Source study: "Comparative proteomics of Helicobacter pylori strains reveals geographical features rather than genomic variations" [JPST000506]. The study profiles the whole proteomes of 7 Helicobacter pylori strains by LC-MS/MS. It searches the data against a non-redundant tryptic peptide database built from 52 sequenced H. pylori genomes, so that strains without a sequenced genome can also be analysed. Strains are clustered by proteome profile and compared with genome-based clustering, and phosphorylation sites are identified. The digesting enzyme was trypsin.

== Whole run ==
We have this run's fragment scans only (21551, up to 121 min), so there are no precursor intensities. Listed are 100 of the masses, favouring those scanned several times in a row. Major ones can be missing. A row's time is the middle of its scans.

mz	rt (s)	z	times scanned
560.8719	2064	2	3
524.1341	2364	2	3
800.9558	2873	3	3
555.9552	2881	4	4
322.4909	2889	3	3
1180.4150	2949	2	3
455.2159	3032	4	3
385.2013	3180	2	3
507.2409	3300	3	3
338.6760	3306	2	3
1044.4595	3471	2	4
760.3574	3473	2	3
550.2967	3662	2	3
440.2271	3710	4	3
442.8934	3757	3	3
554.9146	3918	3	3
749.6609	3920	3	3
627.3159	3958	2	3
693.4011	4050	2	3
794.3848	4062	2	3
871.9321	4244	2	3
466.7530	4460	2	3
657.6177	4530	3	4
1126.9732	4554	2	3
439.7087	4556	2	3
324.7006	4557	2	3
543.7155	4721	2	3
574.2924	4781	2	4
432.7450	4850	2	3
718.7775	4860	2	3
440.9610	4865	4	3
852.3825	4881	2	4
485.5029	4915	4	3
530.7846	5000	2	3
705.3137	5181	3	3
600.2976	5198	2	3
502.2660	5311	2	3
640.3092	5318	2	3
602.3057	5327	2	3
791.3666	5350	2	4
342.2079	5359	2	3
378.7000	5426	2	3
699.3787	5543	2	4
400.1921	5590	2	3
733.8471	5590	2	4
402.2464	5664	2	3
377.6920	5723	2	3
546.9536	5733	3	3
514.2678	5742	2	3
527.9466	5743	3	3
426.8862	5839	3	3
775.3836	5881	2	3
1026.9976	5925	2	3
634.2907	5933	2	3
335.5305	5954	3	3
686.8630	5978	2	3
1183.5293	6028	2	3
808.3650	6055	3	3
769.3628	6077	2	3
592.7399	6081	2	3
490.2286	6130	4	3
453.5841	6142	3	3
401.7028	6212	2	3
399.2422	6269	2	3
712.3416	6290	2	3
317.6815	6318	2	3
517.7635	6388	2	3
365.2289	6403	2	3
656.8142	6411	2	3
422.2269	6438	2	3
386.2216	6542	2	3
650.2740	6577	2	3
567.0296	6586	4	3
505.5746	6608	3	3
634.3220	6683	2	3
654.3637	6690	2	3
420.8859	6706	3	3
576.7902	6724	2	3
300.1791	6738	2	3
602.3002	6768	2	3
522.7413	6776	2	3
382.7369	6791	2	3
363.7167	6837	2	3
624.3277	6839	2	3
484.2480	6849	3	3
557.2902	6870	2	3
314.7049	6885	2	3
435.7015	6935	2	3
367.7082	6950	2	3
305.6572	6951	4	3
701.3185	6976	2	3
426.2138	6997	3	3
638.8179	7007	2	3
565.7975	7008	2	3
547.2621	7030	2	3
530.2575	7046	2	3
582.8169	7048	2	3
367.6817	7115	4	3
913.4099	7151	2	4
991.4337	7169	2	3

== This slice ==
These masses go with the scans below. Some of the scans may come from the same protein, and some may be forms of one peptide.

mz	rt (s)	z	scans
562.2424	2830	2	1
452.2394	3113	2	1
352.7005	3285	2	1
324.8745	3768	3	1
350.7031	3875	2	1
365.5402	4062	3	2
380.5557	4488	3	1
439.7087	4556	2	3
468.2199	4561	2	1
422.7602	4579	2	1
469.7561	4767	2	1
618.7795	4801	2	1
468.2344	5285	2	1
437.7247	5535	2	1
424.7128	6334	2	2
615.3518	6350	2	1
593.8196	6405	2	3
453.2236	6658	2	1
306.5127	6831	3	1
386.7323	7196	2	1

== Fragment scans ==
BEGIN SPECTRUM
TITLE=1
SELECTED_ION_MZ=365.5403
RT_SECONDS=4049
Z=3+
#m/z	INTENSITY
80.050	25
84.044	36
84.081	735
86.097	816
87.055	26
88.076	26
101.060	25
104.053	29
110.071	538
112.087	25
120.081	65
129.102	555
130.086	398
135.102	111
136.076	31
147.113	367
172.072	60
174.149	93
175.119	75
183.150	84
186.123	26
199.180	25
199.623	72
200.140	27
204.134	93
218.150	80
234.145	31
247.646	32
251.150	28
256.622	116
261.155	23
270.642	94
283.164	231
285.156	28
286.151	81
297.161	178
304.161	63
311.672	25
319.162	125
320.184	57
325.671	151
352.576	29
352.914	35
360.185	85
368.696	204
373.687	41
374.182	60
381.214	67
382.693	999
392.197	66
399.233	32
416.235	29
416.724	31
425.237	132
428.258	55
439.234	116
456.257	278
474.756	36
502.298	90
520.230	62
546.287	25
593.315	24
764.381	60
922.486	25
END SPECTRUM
Annotated peaks:
| m/z | ion |
|---|---|
| 147.11 | y1 +K |
| 218.15 | y2 +A |
| 502.30 | y5 +GNL |
| 320.18 | y6²⁺ +H |
| 286.15 | b2 +RE |
| 399.23 | b3 +L |
| 456.26 | b4 +G |
| 593.32 | b5 +H |
| 297.16 | b5²⁺ |
| 325.67 | b6²⁺ +G |
| 764.38 | b7 +N |
| 382.69 | b7²⁺ |
| 439.23 | b8²⁺ +L |
| 474.76 | b9²⁺ +A |
| 129.10 | y1-H2O |
| 130.09 | y1-NH3 |
| 200.14 | y2-H2O |
| 311.67 | y6-NH3²⁺ |
| 373.69 | b7-H2O²⁺ |
| 374.18 | b7-NH3²⁺ |
| 428.26 | a4 |
| 172.07 | internal GN |
| 285.16 | internal GNL |
| 84.04 | Imm-E-H2O |
| 84.08 | Imm-K-NH3 |
| 86.10 | Imm-L/I |
| 87.06 | Imm-N |
| 110.07 | Imm-H |
| 112.09 | Imm-R-NH3 |
Top hit: RELGHGNLAK
Probability correct: 0.99
Alternatives: -

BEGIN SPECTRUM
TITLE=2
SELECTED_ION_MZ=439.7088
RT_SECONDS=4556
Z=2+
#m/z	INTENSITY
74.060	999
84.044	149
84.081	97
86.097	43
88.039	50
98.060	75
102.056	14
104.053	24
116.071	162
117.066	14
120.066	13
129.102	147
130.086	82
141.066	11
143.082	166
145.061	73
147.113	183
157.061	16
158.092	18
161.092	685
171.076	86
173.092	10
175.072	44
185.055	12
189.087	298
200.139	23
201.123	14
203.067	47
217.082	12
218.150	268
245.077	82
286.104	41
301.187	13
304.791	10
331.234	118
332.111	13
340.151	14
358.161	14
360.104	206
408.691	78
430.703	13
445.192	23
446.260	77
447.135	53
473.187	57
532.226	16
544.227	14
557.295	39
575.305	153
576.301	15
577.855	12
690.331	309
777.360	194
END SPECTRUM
Annotated peaks:
| m/z | ion |
|---|---|
| 147.11 | y1 +K |
| 218.15 | y2 +A |
| 331.23 | y3 +L |
| 446.26 | y4 +D |
| 575.31 | y5 +E |
| 690.33 | y6 +D |
| 777.36 | y7 +S |
| 189.09 | b2 +TS |
| 129.10 | y1-H2O |
| 130.09 | y1-NH3 |
| 200.14 | y2-H2O |
| 201.12 | y2-NH3 |
| 557.30 | y5-H2O |
| 171.08 | b2-H2O |
| 286.10 | b3-H2O |
| 74.06 | a1 |
| 161.09 | a2 |
| 430.70 | parent-H2O²⁺ |
| 175.07 | internal SD-CO |
| 185.06 | internal SD-H2O |
| 203.07 | internal SD |
| 217.08 | internal DE-CO |
| 245.08 | internal DE |
| 332.11 | internal SDE |
| 340.15 | internal EDL-H2O |
| 358.16 | internal EDL |
| 360.10 | internal DED |
| 447.14 | internal SDED |
| 473.19 | internal DEDL |
| 84.04 | Imm-E-H2O |
| 84.08 | Imm-K-NH3 |
| 86.10 | Imm-L/I |
| 88.04 | Imm-D |
| 102.06 | Imm-E |
Top hit: TSDEDLAK
Probability correct: 0.99
Alternatives: -

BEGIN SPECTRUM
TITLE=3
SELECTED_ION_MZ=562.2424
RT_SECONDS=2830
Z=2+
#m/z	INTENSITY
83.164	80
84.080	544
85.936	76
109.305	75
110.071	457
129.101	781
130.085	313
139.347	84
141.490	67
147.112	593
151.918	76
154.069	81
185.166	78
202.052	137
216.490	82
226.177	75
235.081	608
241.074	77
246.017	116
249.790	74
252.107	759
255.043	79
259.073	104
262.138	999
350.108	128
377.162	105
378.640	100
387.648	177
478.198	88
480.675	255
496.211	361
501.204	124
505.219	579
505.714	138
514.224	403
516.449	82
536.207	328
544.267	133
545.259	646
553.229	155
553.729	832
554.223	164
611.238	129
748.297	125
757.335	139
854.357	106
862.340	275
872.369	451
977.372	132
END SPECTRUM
Annotated peaks:
| m/z | ion |
|---|---|
| 147.11 | y1 +K |
| 262.14 | y2 +D |
| 377.16 | y3 +D |
| 514.22 | y4 +H |
| 757.34 | y6 +KD |
| 872.37 | y7 +D |
| 505.22 | y8²⁺ +H |
| 252.11 | b2 +NH |
| 862.34 | b7 |
| 977.37 | b8 +D |
| 129.10 | y1-H2O |
| 130.09 | y1-NH3 |
| 496.21 | y4-H2O |
| 611.24 | y5-H2O |
| 854.36 | y7-H2O |
| 235.08 | b2-NH3 |
| 350.11 | b3-NH3 |
| 478.20 | b4-NH3 |
| 480.68 | b8-NH3²⁺ |
| 553.23 | parent-H2O²⁺ |
| 553.73 | parent-NH3²⁺ |
| 84.08 | Imm-K-NH3 |
| 110.07 | Imm-H |
Top hit: NHDKDHDDK
Probability correct: 0.99
Alternatives: -

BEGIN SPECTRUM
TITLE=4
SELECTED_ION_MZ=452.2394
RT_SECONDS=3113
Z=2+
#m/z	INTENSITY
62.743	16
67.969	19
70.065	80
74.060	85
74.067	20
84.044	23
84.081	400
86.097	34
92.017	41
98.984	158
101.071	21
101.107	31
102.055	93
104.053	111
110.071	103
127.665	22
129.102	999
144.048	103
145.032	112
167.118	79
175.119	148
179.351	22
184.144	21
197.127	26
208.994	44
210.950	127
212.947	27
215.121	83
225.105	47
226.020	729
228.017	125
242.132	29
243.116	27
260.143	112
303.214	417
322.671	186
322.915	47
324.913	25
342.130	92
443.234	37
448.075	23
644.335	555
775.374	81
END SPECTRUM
Annotated peaks:
| m/z | ion |
|---|---|
| 175.12 | y1 +R |
| 303.21 | y2 +K |
| 644.34 | y5 +PED |
| 322.67 | y5²⁺ |
| 775.37 | y6 +M |
| 260.14 | b2 +KM |
| 242.13 | b2-H2O |
| 243.12 | b2-NH3 |
| 101.11 | a1 |
| 443.23 | parent-H2O²⁺ |
| 342.13 | internal PED |
| 70.07 | Imm-P |
| 84.04 | Imm-E-H2O |
| 84.08 | Imm-K-NH3 |
| 102.06 | Imm-E |
| 104.05 | Imm-M |
Top hit: KMPEDKR
Probability correct: 0.55
Alternatives: -

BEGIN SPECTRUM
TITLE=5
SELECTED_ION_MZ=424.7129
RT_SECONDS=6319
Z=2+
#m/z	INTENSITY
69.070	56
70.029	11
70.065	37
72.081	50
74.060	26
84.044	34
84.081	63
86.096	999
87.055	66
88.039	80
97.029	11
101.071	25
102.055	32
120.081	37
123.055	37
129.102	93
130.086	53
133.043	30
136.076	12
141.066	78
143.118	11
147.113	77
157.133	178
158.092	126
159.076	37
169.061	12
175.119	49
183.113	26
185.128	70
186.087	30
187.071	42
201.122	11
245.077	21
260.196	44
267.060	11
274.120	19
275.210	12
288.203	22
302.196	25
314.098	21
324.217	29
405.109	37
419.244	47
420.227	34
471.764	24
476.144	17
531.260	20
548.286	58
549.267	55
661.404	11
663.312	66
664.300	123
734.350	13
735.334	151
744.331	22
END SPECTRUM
Annotated peaks:
| m/z | ion |
|---|---|
| 147.11 | y1 +K |
| 260.20 | y2 +L |
| 420.23 | y3 +C[Carbamidomethyl] |
| 549.27 | y4 +E |
| 664.30 | y5 +D |
| 735.33 | y6 +A |
| 185.13 | b2 +IA |
| 129.10 | y1-H2O |
| 130.09 | y1-NH3 |
| 531.26 | y4-H2O |
| 157.13 | a2 |
| 159.08 | internal AD-CO |
| 187.07 | internal AD |
| 245.08 | internal DE |
| 274.12 | internal C[Carbamidomethyl]L |
| 405.11 | internal DEC[Carbamidomethyl] |
| 476.14 | internal ADEC[Carbamidomethyl] |
| 84.04 | Imm-E-H2O |
| 84.08 | Imm-K-NH3 |
| 86.10 | Imm-L/I |
| 88.04 | Imm-D |
| 102.06 | Imm-E |
| 133.04 | Imm-C(cam) |
Top hit: IADEC[Carbamidomethyl]LK
Probability correct: 0.99
Alternatives: -

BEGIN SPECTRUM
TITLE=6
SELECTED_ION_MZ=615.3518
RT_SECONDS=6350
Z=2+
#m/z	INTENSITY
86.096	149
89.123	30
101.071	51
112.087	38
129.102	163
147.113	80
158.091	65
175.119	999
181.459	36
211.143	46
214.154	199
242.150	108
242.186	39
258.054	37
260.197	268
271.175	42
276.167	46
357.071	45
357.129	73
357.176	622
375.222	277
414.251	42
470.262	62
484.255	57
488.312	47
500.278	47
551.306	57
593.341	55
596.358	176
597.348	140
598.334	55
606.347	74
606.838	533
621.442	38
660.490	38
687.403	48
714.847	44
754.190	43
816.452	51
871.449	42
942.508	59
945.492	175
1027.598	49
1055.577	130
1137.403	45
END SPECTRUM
Annotated peaks:
| m/z | ion |
|---|---|
| 175.12 | y1 +R |
| 687.40 | y6 |
| 816.45 | y7 +E |
| 945.49 | y8 +E |
| 551.31 | y9²⁺ +R |
| 414.25 | b3 +KRE |
| 871.45 | b7 |
| 942.51 | b8 +A |
| 1055.58 | b9 +L |
| 158.09 | y1-NH3 |
| 271.18 | y2-NH3 |
| 606.35 | parent-H2O²⁺ |
| 606.84 | parent-NH3²⁺ |
| 86.10 | Imm-L/I |
| 112.09 | Imm-R-NH3 |
Top hit: KREETLNALR
Probability correct: 0.99
Alternatives: -

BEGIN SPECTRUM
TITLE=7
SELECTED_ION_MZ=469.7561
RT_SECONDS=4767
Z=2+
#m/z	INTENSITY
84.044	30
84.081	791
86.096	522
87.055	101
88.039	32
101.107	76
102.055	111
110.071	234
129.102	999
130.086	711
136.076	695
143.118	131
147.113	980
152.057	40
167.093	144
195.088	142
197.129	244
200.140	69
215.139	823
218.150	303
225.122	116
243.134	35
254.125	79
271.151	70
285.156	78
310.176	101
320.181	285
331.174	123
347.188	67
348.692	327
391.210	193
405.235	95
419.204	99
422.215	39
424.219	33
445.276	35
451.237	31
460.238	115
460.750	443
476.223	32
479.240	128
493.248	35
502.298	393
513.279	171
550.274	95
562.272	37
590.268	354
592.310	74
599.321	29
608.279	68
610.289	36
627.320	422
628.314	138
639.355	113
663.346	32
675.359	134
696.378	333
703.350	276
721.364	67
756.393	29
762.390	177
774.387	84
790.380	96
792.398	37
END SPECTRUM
Relative to scan 1, this peptide measures about 156.10 Da lighter. The peaks in common include scan 1's y1, y2, y5 and y6²⁺. Moved by the same mass: scan 1's b3 to 243.13 (b2 here), b7 to 608.28 (b6 here).
Annotated peaks:
| m/z | ion |
|---|---|
| 147.11 | y1 +K |
| 218.15 | y2 +A |
| 445.28 | y4 +NL |
| 502.30 | y5 +G |
| 639.36 | y6 +H |
| 320.18 | y6²⁺ |
| 696.38 | y7 +G |
| 348.69 | y7²⁺ |
| 405.24 | y8²⁺ +L |
| 243.13 | b2 +EL |
| 608.28 | b6 |
| 721.36 | b7 +L |
| 792.40 | b8 +A |
| 129.10 | y1-H2O |
| 130.09 | y1-NH3 |
| 200.14 | y2-H2O |
| 225.12 | b2-H2O |
| 419.20 | b4-H2O |
| 476.22 | b5-H2O |
| 590.27 | b6-H2O |
| 703.35 | b7-H2O |
| 774.39 | b8-H2O |
| 102.06 | a1 |
| 215.14 | a2 |
| 460.75 | parent-H2O²⁺ |
| 167.09 | internal GH-CO |
| 195.09 | internal GH |
| 285.16 | internal GNL |
| 422.22 | internal HGNL |
| 84.04 | Imm-E-H2O |
| 84.08 | Imm-K-NH3 |
| 86.10 | Imm-L/I |
| 87.06 | Imm-N |
| 101.11 | Imm-K |
| 110.07 | Imm-H |
Top hit: ELGHGNLAK
Probability correct: 0.99
Alternatives: -

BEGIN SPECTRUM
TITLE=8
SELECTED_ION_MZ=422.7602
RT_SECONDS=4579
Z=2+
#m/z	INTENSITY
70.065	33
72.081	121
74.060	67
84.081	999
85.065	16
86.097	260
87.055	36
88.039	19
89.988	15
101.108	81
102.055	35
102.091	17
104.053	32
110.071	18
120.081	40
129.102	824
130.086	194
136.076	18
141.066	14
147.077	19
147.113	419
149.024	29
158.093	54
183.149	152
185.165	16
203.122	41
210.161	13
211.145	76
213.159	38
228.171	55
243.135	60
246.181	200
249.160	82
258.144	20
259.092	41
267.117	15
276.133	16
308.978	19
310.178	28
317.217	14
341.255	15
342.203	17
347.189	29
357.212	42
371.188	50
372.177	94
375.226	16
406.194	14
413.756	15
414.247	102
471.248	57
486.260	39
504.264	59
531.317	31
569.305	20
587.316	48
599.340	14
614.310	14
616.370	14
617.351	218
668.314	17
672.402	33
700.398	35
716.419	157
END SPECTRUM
Annotated peaks:
| m/z | ion |
|---|---|
| 147.11 | y1 +K |
| 246.18 | y2 +V |
| 375.23 | y3 +E |
| 504.26 | y4 +E |
| 617.35 | y5 +I |
| 716.42 | y6 +V |
| 228.17 | b2 +KV |
| 341.26 | b3 +I |
| 599.34 | b5 +EE |
| 129.10 | y1-H2O |
| 130.09 | y1-NH3 |
| 357.21 | y3-H2O |
| 486.26 | y4-H2O |
| 210.16 | b2-H2O |
| 211.15 | b2-NH3 |
| 101.11 | a1 |
| 413.76 | parent-H2O²⁺ |
| 414.25 | parent-NH3²⁺ |
| 342.20 | internal VIE |
| 372.18 | internal IEE |
| 471.25 | internal VIEE |
| 72.08 | Imm-V |
| 84.08 | Imm-K-NH3 |
| 86.10 | Imm-L/I |
| 102.06 | Imm-E |
Top hit: KVIEEVK
Probability correct: 0.99
Alternatives: -

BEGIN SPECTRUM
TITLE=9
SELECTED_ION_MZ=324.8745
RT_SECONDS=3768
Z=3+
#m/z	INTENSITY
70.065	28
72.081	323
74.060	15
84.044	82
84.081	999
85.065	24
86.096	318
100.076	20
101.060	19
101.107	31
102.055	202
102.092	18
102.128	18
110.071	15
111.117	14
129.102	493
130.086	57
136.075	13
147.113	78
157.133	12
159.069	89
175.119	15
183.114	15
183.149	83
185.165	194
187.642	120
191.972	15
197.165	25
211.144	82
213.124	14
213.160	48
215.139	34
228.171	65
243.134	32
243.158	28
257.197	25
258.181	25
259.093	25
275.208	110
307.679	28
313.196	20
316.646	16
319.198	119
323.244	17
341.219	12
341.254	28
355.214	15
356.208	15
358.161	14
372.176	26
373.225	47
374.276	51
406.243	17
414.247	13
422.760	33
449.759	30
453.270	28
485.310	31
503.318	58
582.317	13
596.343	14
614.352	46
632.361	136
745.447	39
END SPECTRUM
Compared with scan 8, this peptide measures about 128.10 Da heavier. Recurring here: scan 8's b2, b3 and y1. Shifted by that mass: scan 8's y2 to 374.28 (y3 here), y3 to 503.32 (y4 here), y4 to 632.36 (y5 here), y5 to 745.45 (y6 here).
Annotated peaks:
| m/z | ion |
|---|---|
| 147.11 | y1 +K |
| 74.06 | y1²⁺ |
| 275.21 | y2 +K |
| 374.28 | y3 +V |
| 187.64 | y3²⁺ |
| 503.32 | y4 +E |
| 632.36 | y5 +E |
| 745.45 | y6 +I |
| 373.23 | y6²⁺ |
| 422.76 | y7²⁺ +V |
| 228.17 | b2 +KV |
| 341.25 | b3 +I |
| 129.10 | y1-H2O |
| 130.09 | y1-NH3 |
| 257.20 | y2-H2O |
| 258.18 | y2-NH3 |
| 485.31 | y4-H2O |
| 243.16 | y4-H2O²⁺ |
| 614.35 | y5-H2O |
| 307.68 | y5-H2O²⁺ |
| 414.25 | y7-NH3²⁺ |
| 211.14 | b2-NH3 |
| 323.24 | b3-H2O |
| 453.27 | b4-NH3 |
| 582.32 | b5-NH3 |
| 101.11 | a1 |
| 319.20 | parent-NH3³⁺ |
| 185.17 | internal VI-CO |
| 213.16 | internal VI |
| 215.14 | internal IE-CO |
| 243.13 | internal IE |
| 259.09 | internal EE |
| 358.16 | internal EEV |
| 372.18 | internal IEE |
| 72.08 | Imm-V |
| 84.04 | Imm-E-H2O |
| 84.08 | Imm-K-NH3 |
| 86.10 | Imm-L/I |
| 102.06 | Imm-E |
Top hit: KVIEEVKK
Probability correct: 0.99
Alternatives: -

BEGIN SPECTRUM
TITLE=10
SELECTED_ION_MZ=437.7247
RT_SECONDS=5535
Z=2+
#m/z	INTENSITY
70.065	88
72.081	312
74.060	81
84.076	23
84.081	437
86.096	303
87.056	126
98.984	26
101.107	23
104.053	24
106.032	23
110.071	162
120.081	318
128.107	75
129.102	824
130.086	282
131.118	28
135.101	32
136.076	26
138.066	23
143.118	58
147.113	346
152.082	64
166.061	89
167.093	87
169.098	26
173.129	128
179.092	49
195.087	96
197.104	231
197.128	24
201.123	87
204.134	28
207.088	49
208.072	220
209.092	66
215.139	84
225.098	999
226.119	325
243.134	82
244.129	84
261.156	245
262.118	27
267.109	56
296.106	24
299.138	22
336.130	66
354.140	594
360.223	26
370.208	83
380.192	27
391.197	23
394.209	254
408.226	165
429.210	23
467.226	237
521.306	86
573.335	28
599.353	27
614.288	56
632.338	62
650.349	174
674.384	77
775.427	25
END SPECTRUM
Annotated peaks:
| m/z | ion |
|---|---|
| 147.11 | y1 +K |
| 261.16 | y2 +N |
| 408.23 | y3 +F |
| 521.31 | y4 +I |
| 650.35 | y5 +E |
| 394.21 | y6²⁺ +H |
| 225.10 | b2 +SH |
| 354.14 | b3 +E |
| 467.23 | b4 +I |
| 614.29 | b5 +F |
| 129.10 | y1-H2O |
| 130.09 | y1-NH3 |
| 244.13 | y2-NH3 |
| 391.20 | y3-NH3 |
| 632.34 | y5-H2O |
| 207.09 | b2-H2O |
| 336.13 | b3-H2O |
| 197.10 | a2 |
| 429.21 | parent-NH3²⁺ |
| 215.14 | internal EI-CO |
| 243.13 | internal EI |
| 262.12 | internal FN |
| 267.11 | internal HE |
| 380.19 | internal HEI |
| 84.08 | Imm-K-NH3 |
| 86.10 | Imm-L/I |
| 87.06 | Imm-N |
| 101.11 | Imm-K |
| 110.07 | Imm-H |
| 120.08 | Imm-F |
Top hit: SHEIFNK
Probability correct: 0.99
Alternatives: -

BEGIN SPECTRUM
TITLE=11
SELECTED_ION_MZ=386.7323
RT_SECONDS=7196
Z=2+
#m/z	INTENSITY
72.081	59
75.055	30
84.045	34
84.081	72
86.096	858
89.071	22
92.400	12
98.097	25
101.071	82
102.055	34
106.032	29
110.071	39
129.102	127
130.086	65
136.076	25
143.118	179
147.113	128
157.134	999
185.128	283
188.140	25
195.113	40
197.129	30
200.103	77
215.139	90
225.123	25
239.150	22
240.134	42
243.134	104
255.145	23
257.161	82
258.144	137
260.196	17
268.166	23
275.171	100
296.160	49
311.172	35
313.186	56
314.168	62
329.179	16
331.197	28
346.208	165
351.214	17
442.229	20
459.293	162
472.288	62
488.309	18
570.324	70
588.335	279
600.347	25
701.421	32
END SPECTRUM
Annotated peaks:
| m/z | ion |
|---|---|
| 147.11 | y1 +K |
| 275.17 | y2 +Q |
| 346.21 | y3 +A |
| 459.29 | y4 +L |
| 588.34 | y5 +E |
| 701.42 | y6 +L |
| 351.21 | y6²⁺ |
| 185.13 | b2 +AL |
| 314.17 | b3 +E |
| 129.10 | y1-H2O |
| 130.09 | y1-NH3 |
| 257.16 | y2-H2O |
| 258.14 | y2-NH3 |
| 329.18 | y3-NH3 |
| 570.32 | y5-H2O |
| 296.16 | b3-H2O |
| 157.13 | a2 |
| 200.10 | internal AQ |
| 215.14 | internal LE-CO |
| 225.12 | internal LE-H2O |
| 243.13 | internal LE |
| 313.19 | internal LAQ |
| 442.23 | internal ELAQ |
| 84.05 | Imm-E-H2O |
| 84.08 | Imm-K-NH3 |
| 86.10 | Imm-L/I |
| 101.07 | Imm-Q |
| 102.06 | Imm-E |
Top hit: ALELAQK
Probability correct: 0.99
Alternatives: -

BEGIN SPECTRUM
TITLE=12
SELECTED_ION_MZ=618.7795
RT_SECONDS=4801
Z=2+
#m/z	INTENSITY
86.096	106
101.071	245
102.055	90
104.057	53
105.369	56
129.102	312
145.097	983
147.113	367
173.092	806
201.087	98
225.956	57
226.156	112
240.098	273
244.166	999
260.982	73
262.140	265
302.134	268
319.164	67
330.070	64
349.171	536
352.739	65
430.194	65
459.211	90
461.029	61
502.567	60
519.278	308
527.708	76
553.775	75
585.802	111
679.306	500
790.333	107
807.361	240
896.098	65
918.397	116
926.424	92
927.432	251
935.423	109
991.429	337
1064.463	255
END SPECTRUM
Annotated peaks:
| m/z | ion |
|---|---|
| 147.11 | y1 +K |
| 262.14 | y2 +D |
| 349.17 | y3 +S |
| 519.28 | y5 +GI |
| 679.31 | y6 +C[Carbamidomethyl] |
| 807.36 | y7 +Q |
| 935.42 | y8 +Q |
| 1064.46 | y9 +E |
| 173.09 | b2 +TA |
| 302.13 | b3 +E |
| 430.19 | b4 +Q |
| 129.10 | y1-H2O |
| 790.33 | y7-NH3 |
| 918.40 | y8-NH3 |
| 459.21 | y8-H2O²⁺ |
| 145.10 | a2 |
| 201.09 | internal AE |
| 86.10 | Imm-L/I |
| 101.07 | Imm-Q |
| 102.06 | Imm-E |
Top hit: TAEQQC[Carbamidomethyl]GISDK
Probability correct: 0.99
Alternatives: -

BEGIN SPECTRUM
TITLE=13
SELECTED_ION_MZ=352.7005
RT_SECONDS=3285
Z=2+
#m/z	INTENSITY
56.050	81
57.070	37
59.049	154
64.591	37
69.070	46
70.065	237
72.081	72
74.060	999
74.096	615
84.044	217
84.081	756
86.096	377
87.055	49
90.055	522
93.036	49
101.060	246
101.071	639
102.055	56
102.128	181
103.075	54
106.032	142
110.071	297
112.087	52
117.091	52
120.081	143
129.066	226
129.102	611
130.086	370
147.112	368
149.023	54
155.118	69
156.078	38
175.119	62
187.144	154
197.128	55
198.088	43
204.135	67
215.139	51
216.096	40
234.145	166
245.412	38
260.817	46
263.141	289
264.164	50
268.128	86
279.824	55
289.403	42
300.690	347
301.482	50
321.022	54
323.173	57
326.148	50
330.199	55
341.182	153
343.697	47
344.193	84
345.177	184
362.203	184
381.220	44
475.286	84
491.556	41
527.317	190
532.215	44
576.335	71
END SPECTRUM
Annotated peaks:
| m/z | ion |
|---|---|
| 147.11 | y1 +K |
| 234.15 | y2 +S |
| 362.20 | y3 +Q |
| 475.29 | y4 +I |
| 576.34 | y5 +T |
| 129.07 | b2 +GA |
| 129.10 | y1-H2O |
| 130.09 | y1-NH3 |
| 344.19 | y3-H2O |
| 345.18 | y3-NH3 |
| 101.07 | a2 |
| 343.70 | parent-H2O²⁺ |
| 74.06 | Imm-T |
| 84.04 | Imm-Q-NH3 |
| 84.08 | Imm-K-NH3 |
| 86.10 | Imm-L/I |
Top hit: GATIQSK
Probability correct: 0.85
Alternatives: -

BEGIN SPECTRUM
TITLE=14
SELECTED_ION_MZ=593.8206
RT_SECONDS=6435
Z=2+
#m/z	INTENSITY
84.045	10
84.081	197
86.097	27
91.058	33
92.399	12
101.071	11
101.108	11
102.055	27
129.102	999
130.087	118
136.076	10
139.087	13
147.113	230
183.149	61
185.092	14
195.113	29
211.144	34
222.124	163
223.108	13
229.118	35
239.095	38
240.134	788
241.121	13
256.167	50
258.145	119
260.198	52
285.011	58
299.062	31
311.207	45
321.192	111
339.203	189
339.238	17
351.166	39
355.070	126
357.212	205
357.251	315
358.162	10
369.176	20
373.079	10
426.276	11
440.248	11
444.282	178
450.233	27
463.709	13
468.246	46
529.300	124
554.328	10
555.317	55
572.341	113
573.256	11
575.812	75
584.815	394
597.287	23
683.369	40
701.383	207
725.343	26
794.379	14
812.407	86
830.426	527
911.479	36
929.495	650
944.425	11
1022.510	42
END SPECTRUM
Annotated peaks:
| m/z | ion |
|---|---|
| 147.11 | y1 +K |
| 260.20 | y2 +L |
| 357.25 | y3 +P |
| 444.28 | y4 +S |
| 572.34 | y5 +Q |
| 701.38 | y6 +E |
| 830.43 | y7 +E |
| 929.50 | y8 +V |
| 529.30 | y9²⁺ +K |
| 258.15 | b2 +EK |
| 357.21 | b3 +V |
| 129.10 | y1-H2O |
| 130.09 | y1-NH3 |
| 339.24 | y3-H2O |
| 426.28 | y4-H2O |
| 554.33 | y5-H2O |
| 555.32 | y5-NH3 |
| 683.37 | y6-H2O |
| 911.48 | y8-H2O |
| 240.13 | b2-H2O |
| 241.12 | b2-NH3 |
| 339.20 | b3-H2O |
| 468.25 | b4-H2O |
| 597.29 | b5-H2O |
| 725.34 | b6-H2O |
| 1022.51 | b9-H2O |
| 102.06 | a1 |
| 584.82 | parent-H2O²⁺ |
| 183.15 | internal PL-CO |
| 185.09 | internal SP |
| 211.14 | internal PL |
| 229.12 | internal VE |
| 358.16 | internal VEE |
| 84.05 | Imm-E-H2O |
| 84.08 | Imm-K-NH3 |
| 86.10 | Imm-L/I |
| 101.07 | Imm-Q |
| 101.11 | Imm-K |
Top hit: EKVEEQSPLK
Probability correct: 0.99
Alternatives: -

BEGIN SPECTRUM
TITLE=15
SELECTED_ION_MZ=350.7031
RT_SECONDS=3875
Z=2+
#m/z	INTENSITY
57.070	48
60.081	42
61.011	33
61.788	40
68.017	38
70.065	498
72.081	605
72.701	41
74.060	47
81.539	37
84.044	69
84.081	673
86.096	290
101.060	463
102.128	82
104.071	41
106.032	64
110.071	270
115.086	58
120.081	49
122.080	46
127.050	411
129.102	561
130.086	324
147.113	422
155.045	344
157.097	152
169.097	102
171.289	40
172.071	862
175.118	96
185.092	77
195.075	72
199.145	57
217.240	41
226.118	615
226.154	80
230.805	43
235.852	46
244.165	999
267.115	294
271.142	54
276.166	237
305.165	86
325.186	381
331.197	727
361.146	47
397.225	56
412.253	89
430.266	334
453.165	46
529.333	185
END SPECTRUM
Annotated peaks:
| m/z | ion |
|---|---|
| 147.11 | y1 +K |
| 244.17 | y2 +P |
| 331.20 | y3 +S |
| 430.27 | y4 +V |
| 529.33 | y5 +V |
| 172.07 | b2 +GN |
| 271.14 | b3 +V |
| 129.10 | y1-H2O |
| 130.09 | y1-NH3 |
| 226.15 | y2-H2O |
| 412.25 | y4-H2O |
| 155.05 | b2-NH3 |
| 157.10 | internal SP-CO |
| 185.09 | internal SP |
| 199.15 | internal VV |
| 70.07 | Imm-P |
| 72.08 | Imm-V |
| 84.08 | Imm-K-NH3 |
Top hit: GNVVSPK
Probability correct: 0.85
Alternatives: -

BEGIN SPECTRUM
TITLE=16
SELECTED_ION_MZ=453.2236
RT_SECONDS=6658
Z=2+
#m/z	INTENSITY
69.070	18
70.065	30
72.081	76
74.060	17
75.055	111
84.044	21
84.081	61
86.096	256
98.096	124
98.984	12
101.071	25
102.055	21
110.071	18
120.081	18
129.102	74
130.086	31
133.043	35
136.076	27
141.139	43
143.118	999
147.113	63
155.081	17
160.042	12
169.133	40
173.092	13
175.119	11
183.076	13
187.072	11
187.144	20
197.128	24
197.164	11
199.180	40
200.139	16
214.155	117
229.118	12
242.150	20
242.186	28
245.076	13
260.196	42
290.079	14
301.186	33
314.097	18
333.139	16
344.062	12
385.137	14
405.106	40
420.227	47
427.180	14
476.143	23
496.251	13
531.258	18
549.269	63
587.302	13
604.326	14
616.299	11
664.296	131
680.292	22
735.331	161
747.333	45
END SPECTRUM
Against scan 5, the neutral mass is about 57.02 Da heavier. Recurring here: that scan's y1, y2, y3, y4, y5 and y6. Shifted by that mass: scan 5's b2 to 242.15.
Annotated peaks:
| m/z | ion |
|---|---|
| 147.11 | y1 +K |
| 260.20 | y2 +L |
| 420.23 | y3 +C[Carbamidomethyl] |
| 549.27 | y4 +E |
| 664.30 | y5 +D |
| 735.33 | y6 +A |
| 242.15 | b2 +[Carbamidomethyl]-IA |
| 129.10 | y1-H2O |
| 130.09 | y1-NH3 |
| 242.19 | y2-H2O |
| 531.26 | y4-H2O |
| 143.12 | a1 |
| 214.16 | a2 |
| 187.07 | internal AD |
| 245.08 | internal DE |
| 290.08 | internal EC[Carbamidomethyl] |
| 405.11 | internal DEC[Carbamidomethyl] |
| 476.14 | internal ADEC[Carbamidomethyl] |
| 84.04 | Imm-E-H2O |
| 84.08 | Imm-K-NH3 |
| 86.10 | Imm-L/I |
| 102.06 | Imm-E |
| 133.04 | Imm-C(cam) |
Top hit: [Carbamidomethyl]-IADEC[Carbamidomethyl]LK
Probability correct: 0.90
Alternatives: -

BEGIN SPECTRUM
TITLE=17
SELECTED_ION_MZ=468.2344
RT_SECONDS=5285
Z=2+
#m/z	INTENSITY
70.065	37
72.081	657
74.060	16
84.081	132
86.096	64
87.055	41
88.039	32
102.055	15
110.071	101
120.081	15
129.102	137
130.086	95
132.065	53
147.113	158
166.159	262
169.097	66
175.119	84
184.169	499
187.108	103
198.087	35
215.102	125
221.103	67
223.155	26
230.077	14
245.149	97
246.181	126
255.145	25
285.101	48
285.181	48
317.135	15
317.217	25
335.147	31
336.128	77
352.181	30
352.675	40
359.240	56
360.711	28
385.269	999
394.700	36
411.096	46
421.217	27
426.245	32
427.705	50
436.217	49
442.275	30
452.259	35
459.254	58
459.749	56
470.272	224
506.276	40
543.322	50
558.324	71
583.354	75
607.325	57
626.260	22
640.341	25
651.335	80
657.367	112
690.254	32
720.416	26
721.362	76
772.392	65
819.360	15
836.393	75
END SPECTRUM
Annotated peaks:
| m/z | ion |
|---|---|
| 175.12 | y1 +R |
| 359.24 | y3 +AL |
| 506.28 | y4 +M[Oxidation] |
| 607.33 | y5 +T |
| 721.36 | y6 +N |
| 836.39 | y7 +D |
| 215.10 | b2 +VD |
| 442.28 | y4-CH4SO |
| 543.32 | y5-CH4SO |
| 657.37 | y6-CH4SO |
| 352.18 | y6-H2O²⁺ |
| 352.68 | y6-NH3²⁺ |
| 772.39 | y7-CH4SO |
| 819.36 | y7-NH3 |
| 187.11 | a2 |
| 72.08 | Imm-V |
| 74.06 | Imm-T |
| 86.10 | Imm-L/I |
| 87.06 | Imm-N |
| 88.04 | Imm-D |
Top hit: VDNTM[Oxidation]ALR
Probability correct: 0.99
Alternatives: -

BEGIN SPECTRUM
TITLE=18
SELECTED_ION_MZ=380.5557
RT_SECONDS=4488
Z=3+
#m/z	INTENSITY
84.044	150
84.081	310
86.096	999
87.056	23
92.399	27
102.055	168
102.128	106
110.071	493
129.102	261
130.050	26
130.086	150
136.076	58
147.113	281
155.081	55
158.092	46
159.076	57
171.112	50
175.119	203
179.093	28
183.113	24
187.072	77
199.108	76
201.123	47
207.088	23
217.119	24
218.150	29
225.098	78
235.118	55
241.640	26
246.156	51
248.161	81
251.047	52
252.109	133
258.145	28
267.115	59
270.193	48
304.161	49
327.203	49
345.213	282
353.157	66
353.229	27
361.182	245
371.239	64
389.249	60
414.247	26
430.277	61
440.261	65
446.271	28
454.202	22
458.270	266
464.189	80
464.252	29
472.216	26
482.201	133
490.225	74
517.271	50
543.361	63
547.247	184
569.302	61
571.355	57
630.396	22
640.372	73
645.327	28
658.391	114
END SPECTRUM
Annotated peaks:
| m/z | ion |
|---|---|
| 147.11 | y1 +K |
| 248.16 | y2 +T |
| 345.21 | y3 +P |
| 241.64 | y4²⁺ +H |
| 569.30 | y5 +S |
| 270.19 | b2 +RI |
| 371.24 | b3 +T |
| 458.27 | b4 +S |
| 571.36 | b5 +I |
| 658.39 | b6 +S |
| 129.10 | y1-H2O |
| 130.09 | y1-NH3 |
| 327.20 | y3-H2O |
| 353.23 | b3-H2O |
| 440.26 | b4-H2O |
| 640.37 | b6-H2O |
| 430.28 | a4 |
| 543.36 | a5 |
| 630.40 | a6 |
| 171.11 | internal PT-CO |
| 183.11 | internal SI-H2O |
| 199.11 | internal PT |
| 201.12 | internal SI |
| 207.09 | internal SH-H2O |
| 225.10 | internal SH |
| 235.12 | internal HP |
| 84.08 | Imm-K-NH3 |
| 86.10 | Imm-L/I |
| 110.07 | Imm-H |
Top hit: RITSISHPTK
Probability correct: 0.99
Alternatives: -

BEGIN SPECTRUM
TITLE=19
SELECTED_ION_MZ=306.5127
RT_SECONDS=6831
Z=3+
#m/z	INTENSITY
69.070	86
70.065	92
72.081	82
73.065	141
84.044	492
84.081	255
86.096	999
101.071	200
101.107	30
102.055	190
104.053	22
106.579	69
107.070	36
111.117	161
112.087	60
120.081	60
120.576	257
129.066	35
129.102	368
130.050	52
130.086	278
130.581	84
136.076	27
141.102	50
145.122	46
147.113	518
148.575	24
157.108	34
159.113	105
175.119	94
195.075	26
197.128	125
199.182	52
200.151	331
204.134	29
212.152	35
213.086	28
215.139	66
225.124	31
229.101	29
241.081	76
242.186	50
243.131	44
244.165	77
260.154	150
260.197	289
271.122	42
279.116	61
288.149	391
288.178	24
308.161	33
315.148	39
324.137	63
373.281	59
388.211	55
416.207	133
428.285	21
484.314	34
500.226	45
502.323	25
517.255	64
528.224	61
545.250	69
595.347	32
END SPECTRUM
Annotated peaks:
| m/z | ion |
|---|---|
| 147.11 | y1 +K |
| 260.20 | y2 +L |
| 373.28 | y3 +I |
| 502.32 | y4 +E |
| 288.15 | b2 +RM |
| 416.21 | b3 +Q |
| 545.25 | b4 +E |
| 129.10 | y1-H2O |
| 130.09 | y1-NH3 |
| 242.19 | y2-H2O |
| 484.31 | y4-H2O |
| 271.12 | b2-NH3 |
| 528.22 | b4-NH3 |
| 260.15 | a2 |
| 388.21 | a3 |
| 517.26 | a4 |
| 84.04 | Imm-E-H2O |
| 84.08 | Imm-K-NH3 |
| 86.10 | Imm-L/I |
| 101.07 | Imm-Q |
| 101.11 | Imm-K |
| 102.06 | Imm-E |
| 104.05 | Imm-M |
| 112.09 | Imm-R-NH3 |
Top hit: RMQEILK
Probability correct: 0.99
Alternatives: -

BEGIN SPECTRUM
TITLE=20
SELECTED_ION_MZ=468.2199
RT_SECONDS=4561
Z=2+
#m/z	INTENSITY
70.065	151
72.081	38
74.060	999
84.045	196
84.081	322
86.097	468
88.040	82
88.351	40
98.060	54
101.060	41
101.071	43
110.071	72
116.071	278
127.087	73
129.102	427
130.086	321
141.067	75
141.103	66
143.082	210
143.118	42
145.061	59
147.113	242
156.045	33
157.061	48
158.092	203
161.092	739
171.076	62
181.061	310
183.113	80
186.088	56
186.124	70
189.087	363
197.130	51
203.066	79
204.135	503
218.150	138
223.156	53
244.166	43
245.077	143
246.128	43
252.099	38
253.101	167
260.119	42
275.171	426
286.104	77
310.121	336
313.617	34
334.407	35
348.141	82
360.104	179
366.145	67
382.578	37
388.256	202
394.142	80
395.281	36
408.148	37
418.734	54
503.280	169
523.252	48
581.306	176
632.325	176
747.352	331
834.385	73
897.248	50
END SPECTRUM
Annotated peaks:
| m/z | ion |
|---|---|
| 147.11 | y1 +K |
| 218.15 | y2 +A |
| 503.28 | y4 +D[Carbamidomethyl]L |
| 632.33 | y5 +E |
| 747.35 | y6 +D |
| 834.39 | y7 +S |
| 189.09 | b2 +TS |
| 129.10 | y1-H2O |
| 130.09 | y1-NH3 |
| 171.08 | b2-H2O |
| 286.10 | b3-H2O |
| 74.06 | a1 |
| 161.09 | a2 |
| 203.07 | internal SD |
| 245.08 | internal DE |
| 84.05 | Imm-E-H2O |
| 84.08 | Imm-K-NH3 |
| 86.10 | Imm-L/I |
| 88.04 | Imm-D |
Top hit: TSDED[Carbamidomethyl]LAK
Probability correct: 0.20
Alternatives: TSDEDLAK[Carbamidomethyl] - 0.05

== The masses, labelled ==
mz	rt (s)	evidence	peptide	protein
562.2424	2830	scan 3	NHDKDHDDK	DUF1104 domain-containing protein (A0A7K1P0Q4)
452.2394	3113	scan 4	KMPEDKR (uncertain)	DUF1104 domain-containing protein (A0A7K1P0Q4), if the peptide is right
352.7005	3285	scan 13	GATIQSK	Chaperone protein ClpB (A0ABD7CAX2)
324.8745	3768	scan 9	KVIEEVKK	Chaperone protein ClpB (A0ABD7CAX2)
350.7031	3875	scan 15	GNVVSPK	leuS
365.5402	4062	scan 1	RELGHGNLAK	pnp
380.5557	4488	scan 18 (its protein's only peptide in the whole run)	RITSISHPTK	lpxK (rests on one peptide)
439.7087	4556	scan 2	TSDEDLAK	DUF1104 domain-containing protein (A0A7K1P0Q4)
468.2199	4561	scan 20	TSDED[Carbamidomethyl]LAK (only a guess)	DUF1104 domain-containing protein (A0A7K1P0Q4), if the peptide is right
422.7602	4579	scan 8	KVIEEVK	Chaperone protein ClpB (A0ABD7CAX2)
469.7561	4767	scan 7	ELGHGNLAK	pnp
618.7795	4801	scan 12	TAEQQC[Carbamidomethyl]GISDK	cagL
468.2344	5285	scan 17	VDNTM[Oxidation]ALR	pyrE
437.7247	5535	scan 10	SHEIFNK	leuS
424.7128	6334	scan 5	IADEC[Carbamidomethyl]LK	leuS
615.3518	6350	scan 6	KREETLNALR	Lipoprotein (A0AAE7TS54)
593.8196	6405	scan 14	EKVEEQSPLK	Enoyl-ACP reductase (A0A1Q4N084)
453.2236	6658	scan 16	[Carbamidomethyl]-IADEC[Carbamidomethyl]LK	leuS
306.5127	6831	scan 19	RMQEILK	Chaperone protein ClpB (A0ABD7CAX2)
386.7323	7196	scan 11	ALELAQK	pnp

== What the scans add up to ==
- Scans 1, 7 and 11: 3 peptides of Polyribonucleotide nucleotidyltransferase (pnp, Q9ZK11). These scans cover residues 205-211 and 400-409 of its 688 residues.
- Scans 2 and 3: 2 peptides of DUF1104 domain-containing protein (F7218_05370, A0A7K1P0Q4). These scans cover residues 26-33 and 135-143 of its 156 residues. Scans 4 and 20 may belong here too.
- Scans 5, 10, 15 and 16: 3 peptides of Leucine--tRNA ligase (leuS, Q9ZJ63). These scans cover residues 233-239, 578-584 and 665-671 of its 806 residues.
- Scans 8, 9, 13 and 19: 4 peptides of Chaperone protein ClpB (HGK51_01360, A0ABD7CAX2). These scans cover residues 144-150, 259-266 and 437-443 of its 856 residues.